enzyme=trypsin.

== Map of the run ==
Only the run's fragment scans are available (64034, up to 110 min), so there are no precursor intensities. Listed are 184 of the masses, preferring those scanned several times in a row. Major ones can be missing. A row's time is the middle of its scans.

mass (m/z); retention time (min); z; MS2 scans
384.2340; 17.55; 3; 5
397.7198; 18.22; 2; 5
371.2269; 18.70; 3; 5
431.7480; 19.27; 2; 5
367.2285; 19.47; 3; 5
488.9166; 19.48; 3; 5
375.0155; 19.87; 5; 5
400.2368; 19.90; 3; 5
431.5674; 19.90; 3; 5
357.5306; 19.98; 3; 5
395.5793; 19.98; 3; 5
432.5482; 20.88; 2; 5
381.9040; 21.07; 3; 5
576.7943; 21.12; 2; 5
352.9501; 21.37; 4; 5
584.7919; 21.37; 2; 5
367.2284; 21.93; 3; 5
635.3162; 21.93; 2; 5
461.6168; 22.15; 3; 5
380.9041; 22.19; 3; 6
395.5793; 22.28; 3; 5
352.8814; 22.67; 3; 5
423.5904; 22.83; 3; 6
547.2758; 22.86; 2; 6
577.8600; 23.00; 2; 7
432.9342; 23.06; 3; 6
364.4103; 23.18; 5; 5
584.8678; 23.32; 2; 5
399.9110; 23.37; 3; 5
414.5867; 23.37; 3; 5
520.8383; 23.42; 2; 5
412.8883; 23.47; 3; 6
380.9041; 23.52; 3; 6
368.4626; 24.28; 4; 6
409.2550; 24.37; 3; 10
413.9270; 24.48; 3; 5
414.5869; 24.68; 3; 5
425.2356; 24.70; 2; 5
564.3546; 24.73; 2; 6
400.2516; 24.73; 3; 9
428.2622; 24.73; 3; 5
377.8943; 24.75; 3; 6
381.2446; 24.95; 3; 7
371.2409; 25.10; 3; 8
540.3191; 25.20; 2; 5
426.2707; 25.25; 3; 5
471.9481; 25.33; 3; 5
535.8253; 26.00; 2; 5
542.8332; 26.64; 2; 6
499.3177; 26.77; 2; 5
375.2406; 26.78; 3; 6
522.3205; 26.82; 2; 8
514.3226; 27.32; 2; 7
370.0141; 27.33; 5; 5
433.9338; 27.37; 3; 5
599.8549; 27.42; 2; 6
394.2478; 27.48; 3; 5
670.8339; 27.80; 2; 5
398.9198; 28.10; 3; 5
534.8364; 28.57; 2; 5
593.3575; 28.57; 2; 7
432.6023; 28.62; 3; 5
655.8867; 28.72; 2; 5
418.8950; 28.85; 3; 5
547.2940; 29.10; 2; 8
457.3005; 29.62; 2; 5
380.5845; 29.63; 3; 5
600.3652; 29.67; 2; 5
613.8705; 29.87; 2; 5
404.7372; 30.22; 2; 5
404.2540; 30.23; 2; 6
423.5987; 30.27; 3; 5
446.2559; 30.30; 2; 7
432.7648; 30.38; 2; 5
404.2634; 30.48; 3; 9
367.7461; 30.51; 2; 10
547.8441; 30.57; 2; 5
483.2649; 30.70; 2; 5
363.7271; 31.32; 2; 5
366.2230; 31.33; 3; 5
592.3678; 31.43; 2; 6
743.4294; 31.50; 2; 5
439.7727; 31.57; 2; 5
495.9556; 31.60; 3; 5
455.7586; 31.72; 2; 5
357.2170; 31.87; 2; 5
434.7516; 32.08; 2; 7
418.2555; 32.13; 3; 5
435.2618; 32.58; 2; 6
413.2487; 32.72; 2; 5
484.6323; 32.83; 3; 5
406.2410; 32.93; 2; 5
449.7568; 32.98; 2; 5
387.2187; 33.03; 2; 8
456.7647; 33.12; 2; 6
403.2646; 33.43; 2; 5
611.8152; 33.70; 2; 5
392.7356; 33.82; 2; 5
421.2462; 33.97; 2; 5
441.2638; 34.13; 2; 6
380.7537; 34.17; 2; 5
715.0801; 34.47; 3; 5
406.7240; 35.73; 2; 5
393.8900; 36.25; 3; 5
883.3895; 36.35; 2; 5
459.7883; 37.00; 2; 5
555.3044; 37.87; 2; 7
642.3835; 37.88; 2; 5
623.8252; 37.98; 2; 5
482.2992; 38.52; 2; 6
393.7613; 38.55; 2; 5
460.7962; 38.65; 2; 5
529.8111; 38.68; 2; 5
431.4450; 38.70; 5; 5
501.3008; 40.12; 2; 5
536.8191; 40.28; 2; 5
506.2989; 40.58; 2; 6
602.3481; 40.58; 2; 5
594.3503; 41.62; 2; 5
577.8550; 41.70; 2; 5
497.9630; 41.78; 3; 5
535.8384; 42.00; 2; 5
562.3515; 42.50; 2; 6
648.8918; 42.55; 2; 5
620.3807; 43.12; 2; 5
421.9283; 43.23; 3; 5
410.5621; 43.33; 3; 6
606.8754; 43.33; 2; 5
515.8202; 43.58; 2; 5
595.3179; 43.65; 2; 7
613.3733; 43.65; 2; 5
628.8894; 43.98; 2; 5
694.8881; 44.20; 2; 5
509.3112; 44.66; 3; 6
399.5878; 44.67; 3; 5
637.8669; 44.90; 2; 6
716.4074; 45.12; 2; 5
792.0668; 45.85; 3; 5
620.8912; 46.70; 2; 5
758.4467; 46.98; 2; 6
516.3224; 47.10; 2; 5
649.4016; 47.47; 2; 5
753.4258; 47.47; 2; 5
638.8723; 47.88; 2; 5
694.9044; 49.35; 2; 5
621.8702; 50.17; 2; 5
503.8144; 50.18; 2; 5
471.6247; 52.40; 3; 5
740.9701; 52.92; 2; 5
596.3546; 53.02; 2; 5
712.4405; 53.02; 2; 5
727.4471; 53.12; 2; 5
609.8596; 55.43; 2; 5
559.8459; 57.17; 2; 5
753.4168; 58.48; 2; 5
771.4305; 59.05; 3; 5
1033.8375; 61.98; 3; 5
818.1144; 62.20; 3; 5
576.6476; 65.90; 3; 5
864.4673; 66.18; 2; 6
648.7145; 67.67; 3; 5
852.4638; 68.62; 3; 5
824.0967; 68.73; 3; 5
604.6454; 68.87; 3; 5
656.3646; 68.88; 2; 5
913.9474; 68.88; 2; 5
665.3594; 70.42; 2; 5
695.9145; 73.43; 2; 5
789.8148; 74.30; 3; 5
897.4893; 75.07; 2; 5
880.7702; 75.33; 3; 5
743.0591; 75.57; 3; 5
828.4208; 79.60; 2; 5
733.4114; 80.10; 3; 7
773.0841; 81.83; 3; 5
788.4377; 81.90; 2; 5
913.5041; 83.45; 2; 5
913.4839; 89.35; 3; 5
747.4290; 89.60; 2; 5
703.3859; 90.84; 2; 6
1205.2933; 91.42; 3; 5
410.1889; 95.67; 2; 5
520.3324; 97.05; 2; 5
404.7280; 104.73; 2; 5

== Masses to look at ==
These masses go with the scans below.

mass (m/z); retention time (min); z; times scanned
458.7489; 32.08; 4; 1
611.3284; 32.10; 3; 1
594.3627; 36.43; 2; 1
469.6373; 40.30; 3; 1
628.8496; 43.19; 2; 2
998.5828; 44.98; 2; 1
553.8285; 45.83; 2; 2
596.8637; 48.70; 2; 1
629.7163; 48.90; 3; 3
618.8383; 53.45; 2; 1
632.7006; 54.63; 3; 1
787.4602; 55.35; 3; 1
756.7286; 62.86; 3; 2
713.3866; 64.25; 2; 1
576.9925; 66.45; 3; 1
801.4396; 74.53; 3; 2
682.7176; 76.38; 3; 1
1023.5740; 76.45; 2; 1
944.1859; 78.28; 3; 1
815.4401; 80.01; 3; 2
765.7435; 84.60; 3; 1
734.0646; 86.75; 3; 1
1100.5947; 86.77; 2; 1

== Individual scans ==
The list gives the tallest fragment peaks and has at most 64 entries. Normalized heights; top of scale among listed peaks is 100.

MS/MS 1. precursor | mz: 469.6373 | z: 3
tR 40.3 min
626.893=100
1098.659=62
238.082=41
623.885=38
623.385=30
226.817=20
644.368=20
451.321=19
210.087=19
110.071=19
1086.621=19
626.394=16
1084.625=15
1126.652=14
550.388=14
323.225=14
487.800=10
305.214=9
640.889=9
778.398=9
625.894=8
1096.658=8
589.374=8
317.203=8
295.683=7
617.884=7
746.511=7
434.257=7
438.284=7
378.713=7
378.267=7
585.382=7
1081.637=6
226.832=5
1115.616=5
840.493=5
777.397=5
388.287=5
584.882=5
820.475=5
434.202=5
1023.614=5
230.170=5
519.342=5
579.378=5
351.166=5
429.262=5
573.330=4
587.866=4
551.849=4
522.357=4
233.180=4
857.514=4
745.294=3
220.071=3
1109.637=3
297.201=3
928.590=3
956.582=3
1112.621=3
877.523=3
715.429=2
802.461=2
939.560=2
Fragment ions: 451.321 -> y1 +K(+304.21), 550.388 -> y2 +V, 434.257 -> b1 +(+304.21)-E, 295.683 -> b2++ +R, 857.514 -> b5 +LPG, 429.262 -> b5++, 956.582 -> b6 +V, 573.330 -> b2-NH3, 840.493 -> b5-NH3, 939.560 -> b6-NH3, 928.590 -> a6, 305.214 -> whole tag
Best match: (+304.21)-ERLPGVK(+304.21)
Confidence: less likely
Next best: nothing close

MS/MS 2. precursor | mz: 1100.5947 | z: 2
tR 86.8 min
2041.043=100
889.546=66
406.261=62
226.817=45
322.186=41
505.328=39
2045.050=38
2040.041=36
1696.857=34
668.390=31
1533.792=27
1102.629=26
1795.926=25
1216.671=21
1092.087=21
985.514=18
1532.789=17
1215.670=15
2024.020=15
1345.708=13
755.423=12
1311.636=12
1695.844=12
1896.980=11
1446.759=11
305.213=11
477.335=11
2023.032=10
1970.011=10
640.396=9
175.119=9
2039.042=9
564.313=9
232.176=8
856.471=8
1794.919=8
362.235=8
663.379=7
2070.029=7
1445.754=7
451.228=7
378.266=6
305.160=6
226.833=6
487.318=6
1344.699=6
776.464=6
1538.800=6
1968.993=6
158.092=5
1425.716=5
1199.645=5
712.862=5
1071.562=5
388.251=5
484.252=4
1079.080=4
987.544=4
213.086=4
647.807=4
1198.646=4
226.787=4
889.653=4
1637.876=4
Fragment ions: 175.119 -> y1 +R, 322.186 -> y2 +F, 451.228 -> y3 +E, 564.313 -> y4 +L, 663.379 -> y5 +V, 776.464 -> y6 +L, 889.546 -> y7 +L, 1215.670 -> y10 +NPD, 1344.699 -> y11 +E, 1445.754 -> y12 +T, 1532.789 -> y13 +S, 1695.844 -> y14 +Y, 1794.919 -> y15 +V, 406.261 -> b1 +(+304.21)-T, 505.328 -> b2 +V, 668.390 -> b3 +Y, 755.423 -> b4 +S, 856.471 -> b5 +T, 985.514 -> b6 +E, 1311.636 -> b9 +NPD, 158.092 -> y1-NH3, 305.160 -> y2-NH3, 987.544 -> y8-NH3, 1198.646 -> y10-NH3, 487.318 -> b2-H2O, 378.266 -> a1, 477.335 -> a2, 640.396 -> a3, 213.086 -> internal PD, 305.213 -> whole tag, 1199.645 -> y10-NH3 isotope, 1216.671 -> y10 isotope, 1446.759 -> y12 isotope, 1533.792 -> y13 isotope
Best match: (+304.21)-TVYSTENPDLLVLEFR
Confidence: almost certain
Next best: nothing close

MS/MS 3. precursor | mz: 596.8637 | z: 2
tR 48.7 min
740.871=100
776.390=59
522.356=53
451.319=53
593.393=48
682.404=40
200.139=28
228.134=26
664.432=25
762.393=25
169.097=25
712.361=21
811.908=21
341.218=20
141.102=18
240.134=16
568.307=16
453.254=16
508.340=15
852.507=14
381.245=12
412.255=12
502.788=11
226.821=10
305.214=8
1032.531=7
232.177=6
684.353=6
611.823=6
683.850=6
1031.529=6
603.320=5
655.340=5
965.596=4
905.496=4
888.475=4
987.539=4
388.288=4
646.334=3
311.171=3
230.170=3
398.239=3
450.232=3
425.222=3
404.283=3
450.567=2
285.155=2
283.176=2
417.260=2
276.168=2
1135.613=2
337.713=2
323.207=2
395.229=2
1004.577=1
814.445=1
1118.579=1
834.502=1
Fragment ions: 451.319 -> y1 +K(+304.21), 508.340 -> y2 +G, 682.404 -> y4 +SS, 852.507 -> y6 +AV, 965.596 -> y7 +I, 228.134 -> b2 +NI, 341.218 -> b3 +I, 412.255 -> b4 +A, 834.502 -> y6-H2O, 323.207 -> b3-H2O, 395.229 -> b4-NH3, 200.139 -> a2, 305.214 -> whole tag
Best match: NIIAVSSGK(+304.21)
Confidence: almost certain
Next best: nothing close

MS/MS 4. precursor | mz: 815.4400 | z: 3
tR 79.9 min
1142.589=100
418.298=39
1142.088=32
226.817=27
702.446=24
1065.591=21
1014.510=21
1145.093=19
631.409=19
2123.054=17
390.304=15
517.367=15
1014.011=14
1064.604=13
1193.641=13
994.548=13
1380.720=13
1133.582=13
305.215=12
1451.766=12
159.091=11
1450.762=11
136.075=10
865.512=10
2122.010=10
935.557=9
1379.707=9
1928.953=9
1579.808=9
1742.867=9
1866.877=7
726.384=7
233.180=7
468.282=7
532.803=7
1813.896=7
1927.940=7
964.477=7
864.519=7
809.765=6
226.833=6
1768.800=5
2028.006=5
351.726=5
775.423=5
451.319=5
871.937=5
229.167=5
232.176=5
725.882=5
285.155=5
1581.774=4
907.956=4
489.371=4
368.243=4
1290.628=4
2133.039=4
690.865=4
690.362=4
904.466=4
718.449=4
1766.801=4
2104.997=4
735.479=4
Fragment ions: 735.479 -> y3 +QK(+304.21)R, 368.243 -> y3++, 864.519 -> y4 +E, 935.557 -> y5 +A, 468.282 -> y5++, 1064.604 -> y6 +E, 532.803 -> y6++, 1193.641 -> y7 +E, 690.362 -> y8++ +W, 1450.762 -> y9 +A, 725.882 -> y9++, 1579.808 -> y10 +E, 1742.867 -> y11 +Y, 871.937 -> y11++, 1813.896 -> y12 +A, 1927.940 -> y13 +N, 964.477 -> y13++, 1014.011 -> y14++ +V, 418.298 -> b1 +(+304.21)-I, 517.367 -> b2 +V, 631.409 -> b3 +N, 702.446 -> b4 +A, 865.512 -> b5 +Y, 994.548 -> b6 +E, 1065.591 -> b7 +A, 1380.720 -> b9 +WE, 718.449 -> y3-NH3, 390.304 -> a1, 489.371 -> a2, 809.765 -> precursor-NH3+++, 285.155 -> internal VNA, 136.075 -> imm Y, 159.091 -> imm W, 305.215 -> whole tag, 690.865 -> y8++ isotope, 726.384 -> y9++ isotope, 1014.510 -> y14++ isotope, 1451.766 -> y9 isotope, 1928.953 -> y13 isotope
Best match: (+304.21)-IVNAYEAWEEAEQK(+304.21)R
Confidence: almost certain
Next best: nothing close

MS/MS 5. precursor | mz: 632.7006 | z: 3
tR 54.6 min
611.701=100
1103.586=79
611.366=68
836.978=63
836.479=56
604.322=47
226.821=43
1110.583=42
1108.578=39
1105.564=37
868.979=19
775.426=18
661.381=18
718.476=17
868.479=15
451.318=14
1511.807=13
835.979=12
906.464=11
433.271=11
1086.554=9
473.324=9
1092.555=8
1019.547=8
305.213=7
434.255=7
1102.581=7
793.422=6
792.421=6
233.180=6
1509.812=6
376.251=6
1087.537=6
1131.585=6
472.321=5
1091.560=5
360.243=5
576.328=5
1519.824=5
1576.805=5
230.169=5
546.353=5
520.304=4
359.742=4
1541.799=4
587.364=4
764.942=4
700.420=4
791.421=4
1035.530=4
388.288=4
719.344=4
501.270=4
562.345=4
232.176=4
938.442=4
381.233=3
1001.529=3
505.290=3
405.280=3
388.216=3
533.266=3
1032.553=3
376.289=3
Fragment ions: 451.318 -> y1 +K(+304.21), 718.476 -> y4 +PGL, 359.742 -> y4++, 587.364 -> y8++, 434.255 -> b1 +(+304.21)-E, 505.290 -> b2 +A, 576.328 -> b3 +A, 533.266 -> b7++, 1001.529 -> b7-CH4SO, 611.366 -> precursor-CH4SO+++, 305.213 -> whole tag, 611.701 -> precursor-CH4SO+++ isotope
Best match: (+304.21)-EAAM(+15.99)RGEIPGLK(+304.21)
Confidence: highly likely
Next best: nothing close
Probable second peptide in the scan: (+304.21)-QIDNMIAR [z=2] - 546.353 -> b2, 604.322 -> y5, 661.381 -> b3, 719.344 -> y6, 775.426 -> b4, 906.464 -> b5, 1019.547 -> b6

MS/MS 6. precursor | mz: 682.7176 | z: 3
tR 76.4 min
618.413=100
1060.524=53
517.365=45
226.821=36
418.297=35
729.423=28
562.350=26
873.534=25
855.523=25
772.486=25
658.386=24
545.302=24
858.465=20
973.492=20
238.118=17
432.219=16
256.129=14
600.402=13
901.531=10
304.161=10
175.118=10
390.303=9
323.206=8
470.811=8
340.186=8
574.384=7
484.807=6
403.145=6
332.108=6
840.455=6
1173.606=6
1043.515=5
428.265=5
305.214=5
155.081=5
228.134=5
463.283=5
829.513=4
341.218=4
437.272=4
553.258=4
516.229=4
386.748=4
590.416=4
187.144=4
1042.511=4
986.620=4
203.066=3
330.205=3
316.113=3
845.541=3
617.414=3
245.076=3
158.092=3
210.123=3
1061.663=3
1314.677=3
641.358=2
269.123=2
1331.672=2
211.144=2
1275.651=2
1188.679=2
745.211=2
Fragment ions: 175.118 -> y1 +R, 304.161 -> y2 +E, 432.219 -> y3 +Q, 545.302 -> y4 +L, 658.386 -> y5 +L, 729.423 -> y6 +A, 858.465 -> y7 +E, 973.492 -> y8 +D, 1060.524 -> y9 +S, 1173.606 -> y10 +I, 1331.672 -> y12 +GT, 418.297 -> b1 +(+304.21)-I, 517.365 -> b2 +V, 618.413 -> b3 +T, 772.486 -> b5 +PG, 873.534 -> b6 +T, 986.620 -> b7 +I, 1188.679 -> b9 +SD, 158.092 -> y1-NH3, 641.358 -> y5-NH3, 840.455 -> y7-H2O, 1042.511 -> y9-H2O, 600.402 -> b3-H2O, 855.523 -> b6-H2O, 390.303 -> a1, 590.416 -> a3, 845.541 -> a6, 155.081 -> internal PG, 203.066 -> internal SD, 238.118 -> internal TPG-H2O, 245.076 -> internal DE, 256.129 -> internal TPG, 316.113 -> internal DEA, 332.108 -> internal SDE, 403.145 -> internal SDEA, 305.214 -> whole tag
Best match: (+304.21)-IVTPGTISDEALLQER
Confidence: almost certain
Next best: nothing close

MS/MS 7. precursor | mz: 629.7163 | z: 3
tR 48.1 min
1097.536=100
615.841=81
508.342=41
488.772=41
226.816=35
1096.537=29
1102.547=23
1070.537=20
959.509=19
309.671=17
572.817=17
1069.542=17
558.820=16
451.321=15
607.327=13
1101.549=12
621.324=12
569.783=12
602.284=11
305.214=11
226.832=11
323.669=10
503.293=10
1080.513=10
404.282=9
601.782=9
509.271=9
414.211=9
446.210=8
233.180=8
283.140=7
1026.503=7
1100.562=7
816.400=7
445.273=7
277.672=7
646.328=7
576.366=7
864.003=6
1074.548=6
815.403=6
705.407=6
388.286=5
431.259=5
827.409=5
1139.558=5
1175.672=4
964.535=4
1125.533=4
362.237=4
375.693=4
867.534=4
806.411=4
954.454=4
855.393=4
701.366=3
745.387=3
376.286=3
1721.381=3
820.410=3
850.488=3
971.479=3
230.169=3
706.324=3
Fragment ions: nothing assigned
Best match: not identified

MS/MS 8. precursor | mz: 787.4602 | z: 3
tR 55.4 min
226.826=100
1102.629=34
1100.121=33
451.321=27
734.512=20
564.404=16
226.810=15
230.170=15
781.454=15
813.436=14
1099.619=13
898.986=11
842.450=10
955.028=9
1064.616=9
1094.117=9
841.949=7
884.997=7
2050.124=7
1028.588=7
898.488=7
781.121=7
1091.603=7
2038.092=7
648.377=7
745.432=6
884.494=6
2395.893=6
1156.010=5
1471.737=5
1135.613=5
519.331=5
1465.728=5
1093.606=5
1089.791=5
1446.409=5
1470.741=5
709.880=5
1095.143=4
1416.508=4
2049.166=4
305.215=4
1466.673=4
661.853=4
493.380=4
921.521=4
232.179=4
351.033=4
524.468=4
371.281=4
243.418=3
Fragment ions: 451.321 -> y1 +K(+304.21), 564.404 -> y2 +L, 734.512 -> y4 +GI, 1064.616 -> y7 +TND, 661.853 -> y9++ +EE, 921.521 -> y11++ +SK(+304.21), 519.331 -> b5++, 648.377 -> b7++ +EE, 813.436 -> b10++ +TND, 841.949 -> b11++ +G, 898.488 -> b12++ +I, 955.028 -> b13++ +L, 781.121 -> precursor-H2O+++, 781.454 -> precursor-NH3+++, 305.215 -> whole tag, 842.450 -> b11++ isotope, 898.986 -> b12++ isotope
Best match: (+304.21)-GGVSK(+304.21)EETNDGILK(+304.21) picked at isotope +1
Confidence: almost certain
Next best: nothing close

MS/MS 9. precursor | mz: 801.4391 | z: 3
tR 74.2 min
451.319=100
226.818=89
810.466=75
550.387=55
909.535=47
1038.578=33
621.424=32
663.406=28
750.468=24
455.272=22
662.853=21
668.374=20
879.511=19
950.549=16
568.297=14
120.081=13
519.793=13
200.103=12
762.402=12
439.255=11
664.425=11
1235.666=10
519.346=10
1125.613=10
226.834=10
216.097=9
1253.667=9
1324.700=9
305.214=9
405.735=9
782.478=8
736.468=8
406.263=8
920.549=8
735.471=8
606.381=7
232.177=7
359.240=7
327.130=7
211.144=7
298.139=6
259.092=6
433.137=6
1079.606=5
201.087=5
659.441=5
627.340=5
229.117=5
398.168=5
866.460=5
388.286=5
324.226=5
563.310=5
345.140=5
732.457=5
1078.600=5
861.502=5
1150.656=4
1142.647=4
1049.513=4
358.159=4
Fragment ions: 451.319 -> y1 +K(+304.21), 550.387 -> y2 +V, 621.424 -> y3 +A, 750.468 -> y4 +E, 879.511 -> y5 +E, 950.549 -> y6 +A, 1078.600 -> y7 +Q, 406.263 -> b1 +(+304.21)-T, 519.346 -> b2 +L, 606.381 -> b3 +S, 663.406 -> b4 +G, 810.466 -> b5 +F, 909.535 -> b6 +V, 1038.578 -> b7 +E, 1125.613 -> b8 +S, 1253.667 -> b9 +Q, 1324.700 -> b10 +A, 732.457 -> y4-H2O, 861.502 -> y5-H2O, 1235.666 -> b9-H2O, 782.478 -> a5, 200.103 -> internal QA, 201.087 -> internal AE, 216.097 -> internal SQ, 229.117 -> internal VE, 259.092 -> internal EE, 327.130 -> internal ESQ-H2O, 345.140 -> internal ESQ, 120.081 -> imm F, 305.214 -> whole tag, 1079.606 -> y7 isotope
Best match: (+304.21)-TLSGFVESQAQAEEAVK(+304.21)
Confidence: almost certain
Next best: nothing close

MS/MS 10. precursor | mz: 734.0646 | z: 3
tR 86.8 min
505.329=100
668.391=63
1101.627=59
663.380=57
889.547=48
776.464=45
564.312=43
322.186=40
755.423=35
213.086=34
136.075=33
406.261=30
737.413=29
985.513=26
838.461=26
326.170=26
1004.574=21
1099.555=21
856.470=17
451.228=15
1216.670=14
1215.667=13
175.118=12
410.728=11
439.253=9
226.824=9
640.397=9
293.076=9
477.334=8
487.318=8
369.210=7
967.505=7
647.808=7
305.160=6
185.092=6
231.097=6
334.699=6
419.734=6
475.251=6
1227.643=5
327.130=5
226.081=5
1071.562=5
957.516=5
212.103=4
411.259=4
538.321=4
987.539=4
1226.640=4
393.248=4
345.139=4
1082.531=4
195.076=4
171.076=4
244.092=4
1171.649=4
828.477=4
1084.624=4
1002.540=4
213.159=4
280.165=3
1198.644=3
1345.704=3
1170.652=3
Same neutral mass as scan 2, in a different charge state and at about the same time. Shared peaks include that scan's y1, y2, y3, y4, y5, y6, y7 and y10.
Fragment ions: 175.118 -> y1 +R, 322.186 -> y2 +F, 451.228 -> y3 +E, 564.312 -> y4 +L, 663.380 -> y5 +V, 776.464 -> y6 +L, 889.547 -> y7 +L, 1004.574 -> y8 +D, 1101.627 -> y9 +P, 1215.667 -> y10 +N, 406.261 -> b1 +(+304.21)-T, 505.329 -> b2 +V, 668.391 -> b3 +Y, 755.423 -> b4 +S, 856.470 -> b5 +T, 985.513 -> b6 +E, 1099.555 -> b7 +N, 305.160 -> y2-NH3, 987.539 -> y8-NH3, 1198.644 -> y10-NH3, 487.318 -> b2-H2O, 737.413 -> b4-H2O, 838.461 -> b5-H2O, 967.505 -> b6-H2O, 1082.531 -> b7-NH3, 477.334 -> a2, 640.397 -> a3, 828.477 -> a5, 957.516 -> a6, 1071.562 -> a7, 185.092 -> internal PD-CO, 212.103 -> internal NP, 213.086 -> internal PD, 213.159 -> internal LV, 226.081 -> internal EN-H2O, 231.097 -> internal TE, 244.092 -> internal EN, 326.170 -> internal PDL, 327.130 -> internal NPD, 345.139 -> internal TEN, 439.253 -> internal PDLL, 538.321 -> internal PDLLV, 136.075 -> imm Y, 1216.670 -> y10 isotope
Best match: (+304.21)-TVYSTENPDLLVLEFR
Confidence: almost certain
Next best: nothing close

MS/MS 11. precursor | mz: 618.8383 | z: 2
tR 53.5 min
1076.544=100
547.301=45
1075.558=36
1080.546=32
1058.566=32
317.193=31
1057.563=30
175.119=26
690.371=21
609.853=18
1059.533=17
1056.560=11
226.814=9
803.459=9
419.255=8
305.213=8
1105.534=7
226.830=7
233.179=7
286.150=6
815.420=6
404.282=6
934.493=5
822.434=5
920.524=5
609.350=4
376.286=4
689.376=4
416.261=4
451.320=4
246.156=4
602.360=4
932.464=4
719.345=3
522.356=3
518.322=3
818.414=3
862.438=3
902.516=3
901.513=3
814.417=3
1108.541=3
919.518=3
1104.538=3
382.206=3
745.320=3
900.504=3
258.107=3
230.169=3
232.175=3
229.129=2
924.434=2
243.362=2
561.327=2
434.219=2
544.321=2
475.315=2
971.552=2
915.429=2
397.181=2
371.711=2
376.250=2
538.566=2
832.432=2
Fragment ions: 175.119 -> y1 +R, 434.219 -> y3 +MQ, 547.301 -> y4 +L, 719.345 -> y6 +GD, 818.414 -> y7 +V, 419.255 -> b1 +(+304.21)-N, 518.322 -> b2 +V, 690.371 -> b4 +GD, 803.459 -> b5 +L, 934.493 -> b6 +M, 286.150 -> y2-NH3, 305.213 -> whole tag
Best match: (+304.21)-NVGDLMQR
Confidence: almost certain
Next best: nothing close

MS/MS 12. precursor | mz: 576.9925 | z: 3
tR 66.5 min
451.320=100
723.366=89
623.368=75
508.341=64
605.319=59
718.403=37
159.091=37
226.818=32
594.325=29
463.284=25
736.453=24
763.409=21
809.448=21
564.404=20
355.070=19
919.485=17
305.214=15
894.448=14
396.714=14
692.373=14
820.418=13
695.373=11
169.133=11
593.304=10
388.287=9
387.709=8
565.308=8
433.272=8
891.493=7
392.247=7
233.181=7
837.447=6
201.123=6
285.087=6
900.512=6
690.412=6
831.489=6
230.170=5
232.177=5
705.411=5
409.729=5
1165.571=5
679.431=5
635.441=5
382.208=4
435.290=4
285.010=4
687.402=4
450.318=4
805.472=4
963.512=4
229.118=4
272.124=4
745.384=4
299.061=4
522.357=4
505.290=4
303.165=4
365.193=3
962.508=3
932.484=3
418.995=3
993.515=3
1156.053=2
Fragment ions: 451.320 -> y1 +K(+304.21), 564.404 -> y2 +L, 679.431 -> y3 +D, 736.453 -> y4 +G, 229.118 -> b2 +LD, 593.304 -> b5 +NLH, 692.373 -> b6 +V, 763.409 -> b7 +A, 382.208 -> b7++, 894.448 -> b8 +M, 993.515 -> b9 +V, 1165.571 -> b11 +GD, 201.123 -> a2, 565.308 -> a5, 272.124 -> internal VGD, 365.193 -> internal NLH, 305.214 -> whole tag
Best match: LDNLHVAMVGDLK(+304.21)
Confidence: almost certain
Next best: nothing close

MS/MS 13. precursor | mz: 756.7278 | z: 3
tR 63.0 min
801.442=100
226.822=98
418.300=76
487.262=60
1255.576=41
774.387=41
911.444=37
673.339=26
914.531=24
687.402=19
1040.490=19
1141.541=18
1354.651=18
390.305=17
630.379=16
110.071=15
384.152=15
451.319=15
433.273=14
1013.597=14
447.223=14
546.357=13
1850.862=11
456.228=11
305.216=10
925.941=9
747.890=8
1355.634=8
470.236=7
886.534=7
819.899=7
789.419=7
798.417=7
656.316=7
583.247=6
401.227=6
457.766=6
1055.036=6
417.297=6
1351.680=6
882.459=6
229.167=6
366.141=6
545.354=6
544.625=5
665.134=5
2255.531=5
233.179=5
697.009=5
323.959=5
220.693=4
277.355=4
Fragment ions: 487.262 -> y4, 673.339 -> y5 +W, 774.387 -> y6 +T, 911.444 -> y7 +H, 456.228 -> y7++, 1040.490 -> y8 +E, 1141.541 -> y9 +T, 1255.576 -> y10 +N, 1354.651 -> y11 +V, 819.899 -> y14++ +GNI, 1850.862 -> y16 +PD, 925.941 -> y16++, 418.300 -> b1 +(+304.21)-I, 630.379 -> b3 +PD, 687.402 -> b4 +G, 801.442 -> b5 +N, 914.531 -> b6 +I, 1013.597 -> b7 +V, 747.890 -> b11++, 798.417 -> b12++ +T, 470.236 -> y4-NH3, 656.316 -> y5-NH3, 447.223 -> y7-H2O++, 789.419 -> b12-H2O++, 882.459 -> b13-H2O++, 390.305 -> a1, 886.534 -> a6, 384.152 -> internal PDGN, 110.071 -> imm H, 305.216 -> whole tag
Best match: (+304.21)-IPDGNIVNTEHTWPQSR
Confidence: almost certain
Next best: nothing close

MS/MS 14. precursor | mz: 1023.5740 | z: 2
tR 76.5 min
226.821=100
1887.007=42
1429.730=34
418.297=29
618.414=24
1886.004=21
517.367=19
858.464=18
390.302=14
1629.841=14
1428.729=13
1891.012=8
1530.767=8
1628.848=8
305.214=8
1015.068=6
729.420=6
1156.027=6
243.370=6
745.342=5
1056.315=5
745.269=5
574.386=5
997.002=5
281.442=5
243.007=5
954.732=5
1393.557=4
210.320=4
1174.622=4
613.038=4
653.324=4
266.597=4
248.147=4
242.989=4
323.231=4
Same neutral mass as scan 6, at another charge and at about the same time. Shared peaks include scan 6's b1, b2, b3, y6 and y7.
Fragment ions: 729.420 -> y6, 858.464 -> y7 +E, 1428.729 -> y13, 1628.848 -> y15 +VT, 418.297 -> b1 +(+304.21)-I, 517.367 -> b2 +V, 618.414 -> b3 +T, 390.302 -> a1, 1015.068 -> precursor-NH3++, 305.214 -> whole tag, 1629.841 -> y15 isotope
Best match: (+304.21)-IVTPGTISDEALLQER
Confidence: highly likely
Next best: nothing close

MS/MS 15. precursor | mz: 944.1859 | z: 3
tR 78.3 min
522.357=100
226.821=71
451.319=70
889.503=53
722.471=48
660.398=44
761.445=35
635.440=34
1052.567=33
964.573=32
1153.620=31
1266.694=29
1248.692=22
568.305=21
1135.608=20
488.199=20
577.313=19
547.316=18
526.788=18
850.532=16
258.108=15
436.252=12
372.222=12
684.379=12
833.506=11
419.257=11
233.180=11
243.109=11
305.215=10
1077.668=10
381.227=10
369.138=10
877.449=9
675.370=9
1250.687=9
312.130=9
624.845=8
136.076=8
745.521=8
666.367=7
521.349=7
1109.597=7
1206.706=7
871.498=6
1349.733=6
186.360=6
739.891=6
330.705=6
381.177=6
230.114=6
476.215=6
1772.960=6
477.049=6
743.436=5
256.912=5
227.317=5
Fragment ions: 451.319 -> y1 +K(+304.21), 522.357 -> y2 +A, 635.440 -> y3 +L, 722.471 -> y4 +S, 850.532 -> y5 +Q, 964.573 -> y6 +N, 1077.668 -> y7 +I, 1206.706 -> y8 +E, 419.257 -> b1 +(+304.21)-N, 547.316 -> b2 +Q, 660.398 -> b3 +L, 761.445 -> b4 +T, 889.503 -> b5 +Q, 1052.567 -> b6 +Y, 1153.620 -> b7 +T, 1266.694 -> b8 +I, 833.506 -> y5-NH3, 743.436 -> b4-H2O, 871.498 -> b5-H2O, 1135.608 -> b7-H2O, 1248.692 -> b8-H2O, 1349.733 -> b9-H2O, 230.114 -> internal TQ, 243.109 -> internal NQ, 258.108 -> internal EQ, 488.199 -> internal TEQE, 136.076 -> imm Y, 305.215 -> whole tag
Best match: (+304.21)-NQLTQYTITEQEINQSLAK(+304.21)
Confidence: almost certain
Next best: nothing close

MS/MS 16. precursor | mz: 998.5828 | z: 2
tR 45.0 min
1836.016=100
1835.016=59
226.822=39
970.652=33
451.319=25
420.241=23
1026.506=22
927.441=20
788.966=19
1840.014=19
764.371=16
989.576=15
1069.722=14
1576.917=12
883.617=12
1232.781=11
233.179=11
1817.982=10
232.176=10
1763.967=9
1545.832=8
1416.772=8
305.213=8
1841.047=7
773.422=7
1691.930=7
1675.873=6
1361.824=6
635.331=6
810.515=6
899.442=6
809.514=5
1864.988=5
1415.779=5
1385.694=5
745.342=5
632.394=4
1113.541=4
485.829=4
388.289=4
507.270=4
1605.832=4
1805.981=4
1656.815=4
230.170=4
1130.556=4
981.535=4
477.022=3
Fragment ions: 451.319 -> y1 +K(+304.21), 883.617 -> y2 +K(+304.21), 970.652 -> y3 +S, 1069.722 -> y4 +V, 1232.781 -> y5 +Y, 1361.824 -> y6 +E, 1576.917 -> y8 +SQ, 788.966 -> y8++, 420.241 -> b1 +(+304.21)-D, 507.270 -> b2 +S, 635.331 -> b3 +Q, 764.371 -> b4 +E, 927.441 -> b5 +Y, 1026.506 -> b6 +V, 1113.541 -> b7 +S, 1545.832 -> b8 +K(+304.21), 773.422 -> b8++, 899.442 -> a5, 989.576 -> precursor-H2O++, 305.213 -> whole tag
Best match: (+304.21)-DSQEYVSK(+304.21)K(+304.21)
Confidence: almost certain
Next best: nothing close

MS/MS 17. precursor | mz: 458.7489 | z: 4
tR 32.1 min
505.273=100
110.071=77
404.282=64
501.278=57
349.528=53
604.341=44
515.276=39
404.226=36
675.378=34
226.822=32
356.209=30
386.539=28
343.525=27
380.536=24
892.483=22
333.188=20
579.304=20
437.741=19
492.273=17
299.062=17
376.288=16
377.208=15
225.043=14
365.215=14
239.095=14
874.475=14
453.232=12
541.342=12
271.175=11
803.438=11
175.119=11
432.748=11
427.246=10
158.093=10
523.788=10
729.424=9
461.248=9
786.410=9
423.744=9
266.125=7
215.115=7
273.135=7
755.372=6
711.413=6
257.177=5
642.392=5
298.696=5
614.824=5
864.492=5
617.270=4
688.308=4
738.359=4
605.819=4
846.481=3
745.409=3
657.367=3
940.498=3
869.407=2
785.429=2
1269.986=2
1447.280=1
Fragment ions: 175.119 -> y1 +R, 333.188 -> y3 +TG, 404.226 -> y4 +A, 505.273 -> y5 +T, 604.341 -> y6 +V, 675.378 -> y7 +A, 803.438 -> y8 +Q, 940.498 -> y9 +H, 404.282 -> b1 +(+304.21)-V, 541.342 -> b2 +H, 271.175 -> b2++, 642.392 -> b3 +T, 729.424 -> b4 +S, 365.215 -> b4++, 892.483 -> b5 +Y, 515.276 -> b6++ +H, 579.304 -> b7++ +Q, 386.539 -> b7+++, 614.824 -> b8++ +A, 158.093 -> y1-NH3, 215.115 -> y2-NH3, 657.367 -> y7-H2O, 785.429 -> y8-H2O, 786.410 -> y8-NH3, 711.413 -> b4-H2O, 356.209 -> b4-H2O++, 874.475 -> b5-H2O, 437.741 -> b5-H2O++, 605.819 -> b8-H2O++, 376.288 -> a1, 864.492 -> a5, 266.125 -> internal HQ, 110.071 -> imm H
Best match: (+304.21)-VHTSYHQAVTATGR
Confidence: almost certain
Next best: nothing close

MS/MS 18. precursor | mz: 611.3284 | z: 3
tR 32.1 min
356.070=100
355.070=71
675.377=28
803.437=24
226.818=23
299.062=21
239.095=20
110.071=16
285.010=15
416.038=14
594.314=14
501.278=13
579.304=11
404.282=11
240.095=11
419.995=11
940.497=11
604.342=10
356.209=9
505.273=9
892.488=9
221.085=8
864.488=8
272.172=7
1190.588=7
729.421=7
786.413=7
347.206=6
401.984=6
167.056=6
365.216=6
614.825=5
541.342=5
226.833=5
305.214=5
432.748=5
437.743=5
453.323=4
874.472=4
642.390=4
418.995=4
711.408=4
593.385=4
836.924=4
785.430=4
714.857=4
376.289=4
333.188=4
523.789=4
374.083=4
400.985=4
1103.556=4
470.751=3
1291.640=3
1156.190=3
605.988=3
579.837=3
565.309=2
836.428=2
The same neutral mass as scan 17, at another charge and at about the same time. The peaks in common include scan 17's b7++, b8++, y3, y5, y6, y7, y8 and y9.
Fragment ions: 333.188 -> y3 +TGR, 505.273 -> y5 +TA, 604.342 -> y6 +V, 675.377 -> y7 +A, 803.437 -> y8 +Q, 940.497 -> y9 +H, 470.751 -> y9++, 1103.556 -> y10 +Y, 1190.588 -> y11 +S, 1291.640 -> y12 +T, 714.857 -> y13++ +H, 404.282 -> b1 +(+304.21)-V, 541.342 -> b2 +H, 642.390 -> b3 +T, 729.421 -> b4 +S, 365.216 -> b4++, 892.488 -> b5 +Y, 579.304 -> b7++ +HQ, 614.825 -> b8++ +A, 785.430 -> y8-H2O, 786.413 -> y8-NH3, 711.408 -> b4-H2O, 356.209 -> b4-H2O++, 874.472 -> b5-H2O, 437.743 -> b5-H2O++, 376.289 -> a1, 864.488 -> a5, 110.071 -> imm H, 305.214 -> whole tag
Best match: (+304.21)-VHTSYHQAVTATGR
Confidence: almost certain
Next best: nothing close

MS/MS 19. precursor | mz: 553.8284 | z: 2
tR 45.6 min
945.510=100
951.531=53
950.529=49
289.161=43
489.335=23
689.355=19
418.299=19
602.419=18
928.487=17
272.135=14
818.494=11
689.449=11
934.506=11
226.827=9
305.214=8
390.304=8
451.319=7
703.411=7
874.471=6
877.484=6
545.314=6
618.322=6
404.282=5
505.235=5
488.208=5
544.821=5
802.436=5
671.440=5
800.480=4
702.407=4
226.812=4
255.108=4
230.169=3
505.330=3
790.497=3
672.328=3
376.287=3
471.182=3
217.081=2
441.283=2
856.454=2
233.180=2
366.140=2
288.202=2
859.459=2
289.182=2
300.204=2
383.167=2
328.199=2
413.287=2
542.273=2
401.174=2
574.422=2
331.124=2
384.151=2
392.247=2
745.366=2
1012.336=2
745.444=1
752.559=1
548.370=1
Fragment ions: 289.161 -> y2 +NR, 505.235 -> y4 +SE, 618.322 -> y5 +I, 689.355 -> y6 +A, 418.299 -> b1 +(+304.21)-I, 489.335 -> b2 +A, 602.419 -> b3 +I, 689.449 -> b4 +S, 818.494 -> b5 +E, 272.135 -> y2-NH3, 401.174 -> y3-NH3, 488.208 -> y4-NH3, 672.328 -> y6-NH3, 671.440 -> b4-H2O, 800.480 -> b5-H2O, 390.304 -> a1, 574.422 -> a3, 790.497 -> a5, 544.821 -> precursor-H2O++, 545.314 -> precursor-NH3++, 331.124 -> internal SEN, 305.214 -> whole tag
Best match: (+304.21)-IAISENR
Confidence: almost certain
Next best: nothing close

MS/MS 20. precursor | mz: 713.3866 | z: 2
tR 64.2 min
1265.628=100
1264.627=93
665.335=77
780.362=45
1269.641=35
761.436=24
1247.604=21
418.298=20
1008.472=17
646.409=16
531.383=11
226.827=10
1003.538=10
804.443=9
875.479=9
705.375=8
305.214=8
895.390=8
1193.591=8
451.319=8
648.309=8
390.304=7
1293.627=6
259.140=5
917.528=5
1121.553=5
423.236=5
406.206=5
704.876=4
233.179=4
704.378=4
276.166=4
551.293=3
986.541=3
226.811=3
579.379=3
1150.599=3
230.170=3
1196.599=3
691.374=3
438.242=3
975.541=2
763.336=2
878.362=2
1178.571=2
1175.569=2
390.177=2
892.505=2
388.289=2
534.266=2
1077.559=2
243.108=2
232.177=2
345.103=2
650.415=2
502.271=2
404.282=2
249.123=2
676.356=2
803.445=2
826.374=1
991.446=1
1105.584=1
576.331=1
Fragment ions: 276.166 -> y2 +TR, 423.236 -> y3 +F, 551.293 -> y4 +Q, 665.335 -> y5 +N, 780.362 -> y6 +D, 895.390 -> y7 +D, 1008.472 -> y8 +L, 418.298 -> b1 +(+304.21)-L, 531.383 -> b2 +L, 646.409 -> b3 +D, 761.436 -> b4 +D, 875.479 -> b5 +N, 1003.538 -> b6 +Q, 1150.599 -> b7 +F, 259.140 -> y2-NH3, 406.206 -> y3-NH3, 534.266 -> y4-NH3, 648.309 -> y5-NH3, 763.336 -> y6-NH3, 878.362 -> y7-NH3, 991.446 -> y8-NH3, 390.304 -> a1, 975.541 -> a6, 704.378 -> precursor-H2O++, 704.876 -> precursor-NH3++, 243.108 -> internal NQ, 249.123 -> internal FT, 345.103 -> internal DDN, 390.177 -> internal NQF, 305.214 -> whole tag
Best match: (+304.21)-LLDDNQFTR
Confidence: almost certain
Next best: nothing close

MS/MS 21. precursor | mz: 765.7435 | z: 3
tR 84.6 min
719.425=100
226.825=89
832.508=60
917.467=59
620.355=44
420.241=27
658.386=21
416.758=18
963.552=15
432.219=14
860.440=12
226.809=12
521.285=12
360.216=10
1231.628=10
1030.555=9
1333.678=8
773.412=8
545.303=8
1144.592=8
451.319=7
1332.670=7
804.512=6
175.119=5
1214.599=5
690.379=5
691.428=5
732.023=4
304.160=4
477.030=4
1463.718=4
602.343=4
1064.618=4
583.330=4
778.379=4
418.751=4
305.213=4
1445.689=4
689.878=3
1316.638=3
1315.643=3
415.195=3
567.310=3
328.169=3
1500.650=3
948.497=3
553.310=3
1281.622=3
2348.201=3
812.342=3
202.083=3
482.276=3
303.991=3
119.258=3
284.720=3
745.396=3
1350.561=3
Fragment ions: 175.119 -> y1 +R, 304.160 -> y2 +E, 432.219 -> y3 +Q, 545.303 -> y4 +I, 658.386 -> y5 +L, 773.412 -> y6 +D, 860.440 -> y7 +S, 917.467 -> y8 +G, 1030.555 -> y9 +L, 1144.592 -> y10 +N, 1231.628 -> y11 +S, 1332.670 -> y12 +T, 1463.718 -> y13 +M, 420.241 -> b1 +(+304.21)-N(+0.98), 521.285 -> b2 +T, 620.355 -> b3 +V, 719.425 -> b4 +V, 832.508 -> b5 +I, 963.552 -> b6 +M, 415.195 -> y3-NH3, 1214.599 -> y11-NH3, 1315.643 -> y12-NH3, 1445.689 -> y13-H2O, 602.343 -> b3-H2O, 691.428 -> a4, 804.512 -> a5, 202.083 -> internal SN, 305.213 -> whole tag, 1316.638 -> y12-NH3 isotope, 1333.678 -> y12 isotope
Best match: (+304.21)-N(+0.98)TVVIMTSNLGSDLIQER
Confidence: almost certain
Next best: nothing close

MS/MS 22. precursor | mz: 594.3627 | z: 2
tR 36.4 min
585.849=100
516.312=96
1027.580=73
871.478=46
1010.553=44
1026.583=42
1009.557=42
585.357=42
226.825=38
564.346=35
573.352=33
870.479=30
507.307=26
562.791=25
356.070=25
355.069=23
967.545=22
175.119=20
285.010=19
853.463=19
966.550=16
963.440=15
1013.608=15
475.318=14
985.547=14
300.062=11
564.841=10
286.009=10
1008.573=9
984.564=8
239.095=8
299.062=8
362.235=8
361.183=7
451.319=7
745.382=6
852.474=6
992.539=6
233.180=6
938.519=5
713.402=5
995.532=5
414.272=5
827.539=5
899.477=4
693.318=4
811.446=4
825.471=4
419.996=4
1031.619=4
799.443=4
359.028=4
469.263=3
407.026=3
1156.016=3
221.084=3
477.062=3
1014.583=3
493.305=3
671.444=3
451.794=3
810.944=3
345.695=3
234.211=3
Fragment ions: 175.119 -> y1 +R, 361.183 -> y3 +GQ(+0.98), 713.402 -> y6 +PVR, 362.235 -> b1 +(+304.21)-G, 475.318 -> b2 +L, 671.444 -> b4 +PV, 827.539 -> b5 +R, 414.272 -> b5++, 1013.608 -> b7 +GQ(+0.98), 507.307 -> b7++, 585.357 -> precursor-H2O++, 585.849 -> precursor-NH3++
Best match: (+304.21)-GLPVRGQ(+0.98)R
Confidence: about even
Next best: nothing close

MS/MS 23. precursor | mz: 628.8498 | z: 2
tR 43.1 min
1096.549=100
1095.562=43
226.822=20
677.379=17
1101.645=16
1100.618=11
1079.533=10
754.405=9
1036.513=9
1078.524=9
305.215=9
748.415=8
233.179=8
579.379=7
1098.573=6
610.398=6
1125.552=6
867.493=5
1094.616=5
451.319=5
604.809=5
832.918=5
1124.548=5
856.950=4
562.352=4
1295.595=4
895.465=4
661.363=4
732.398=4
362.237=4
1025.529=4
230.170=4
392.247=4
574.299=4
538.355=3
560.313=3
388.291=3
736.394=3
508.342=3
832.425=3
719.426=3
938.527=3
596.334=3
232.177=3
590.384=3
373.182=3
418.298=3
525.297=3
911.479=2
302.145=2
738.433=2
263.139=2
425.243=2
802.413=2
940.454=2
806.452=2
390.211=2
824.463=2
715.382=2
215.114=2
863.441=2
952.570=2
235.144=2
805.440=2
Fragment ions: 390.211 -> y4, 661.363 -> y7 +GTL, 732.398 -> y8 +A, 895.465 -> y9 +Y, 362.237 -> b1 +(+304.21)-G, 525.297 -> b2 +Y, 596.334 -> b3 +A, 754.405 -> b5 +GT, 867.493 -> b6 +L, 938.527 -> b7 +A, 215.114 -> y2-NH3, 302.145 -> y3-NH3, 373.182 -> y4-NH3, 715.382 -> y8-NH3, 736.394 -> b5-H2O, 305.215 -> whole tag
Best match: (+304.21)-GYAGTLASGR
Confidence: highly likely
Next best: nothing close

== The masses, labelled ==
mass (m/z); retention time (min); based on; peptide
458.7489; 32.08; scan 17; (+304.21)-VHTSYHQAVTATGR
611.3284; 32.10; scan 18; (+304.21)-VHTSYHQAVTATGR
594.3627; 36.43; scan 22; (+304.21)-GLPVRGQ(+0.98)R (only a guess)
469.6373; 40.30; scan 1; (+304.21)-ERLPGVK(+304.21) (only a guess)
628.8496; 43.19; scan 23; (+304.21)-GYAGTLASGR
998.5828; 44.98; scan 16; (+304.21)-DSQEYVSK(+304.21)K(+304.21)
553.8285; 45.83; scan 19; (+304.21)-IAISENR
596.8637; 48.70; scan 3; NIIAVSSGK(+304.21)
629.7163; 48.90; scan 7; unlabelled
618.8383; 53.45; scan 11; (+304.21)-NVGDLMQR
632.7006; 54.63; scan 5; (+304.21)-EAAM(+15.99)RGEIPGLK(+304.21)
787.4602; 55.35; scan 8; (+304.21)-GGVSK(+304.21)EETNDGILK(+304.21) picked at isotope +1
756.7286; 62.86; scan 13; (+304.21)-IPDGNIVNTEHTWPQSR
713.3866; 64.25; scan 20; (+304.21)-LLDDNQFTR
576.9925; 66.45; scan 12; LDNLHVAMVGDLK(+304.21)
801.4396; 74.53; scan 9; (+304.21)-TLSGFVESQAQAEEAVK(+304.21)
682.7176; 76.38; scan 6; (+304.21)-IVTPGTISDEALLQER
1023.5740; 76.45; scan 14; (+304.21)-IVTPGTISDEALLQER
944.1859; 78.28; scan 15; (+304.21)-NQLTQYTITEQEINQSLAK(+304.21)
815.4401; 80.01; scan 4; (+304.21)-IVNAYEAWEEAEQK(+304.21)R
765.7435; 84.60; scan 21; (+304.21)-N(+0.98)TVVIMTSNLGSDLIQER
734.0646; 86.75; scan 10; (+304.21)-TVYSTENPDLLVLEFR
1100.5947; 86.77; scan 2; (+304.21)-TVYSTENPDLLVLEFR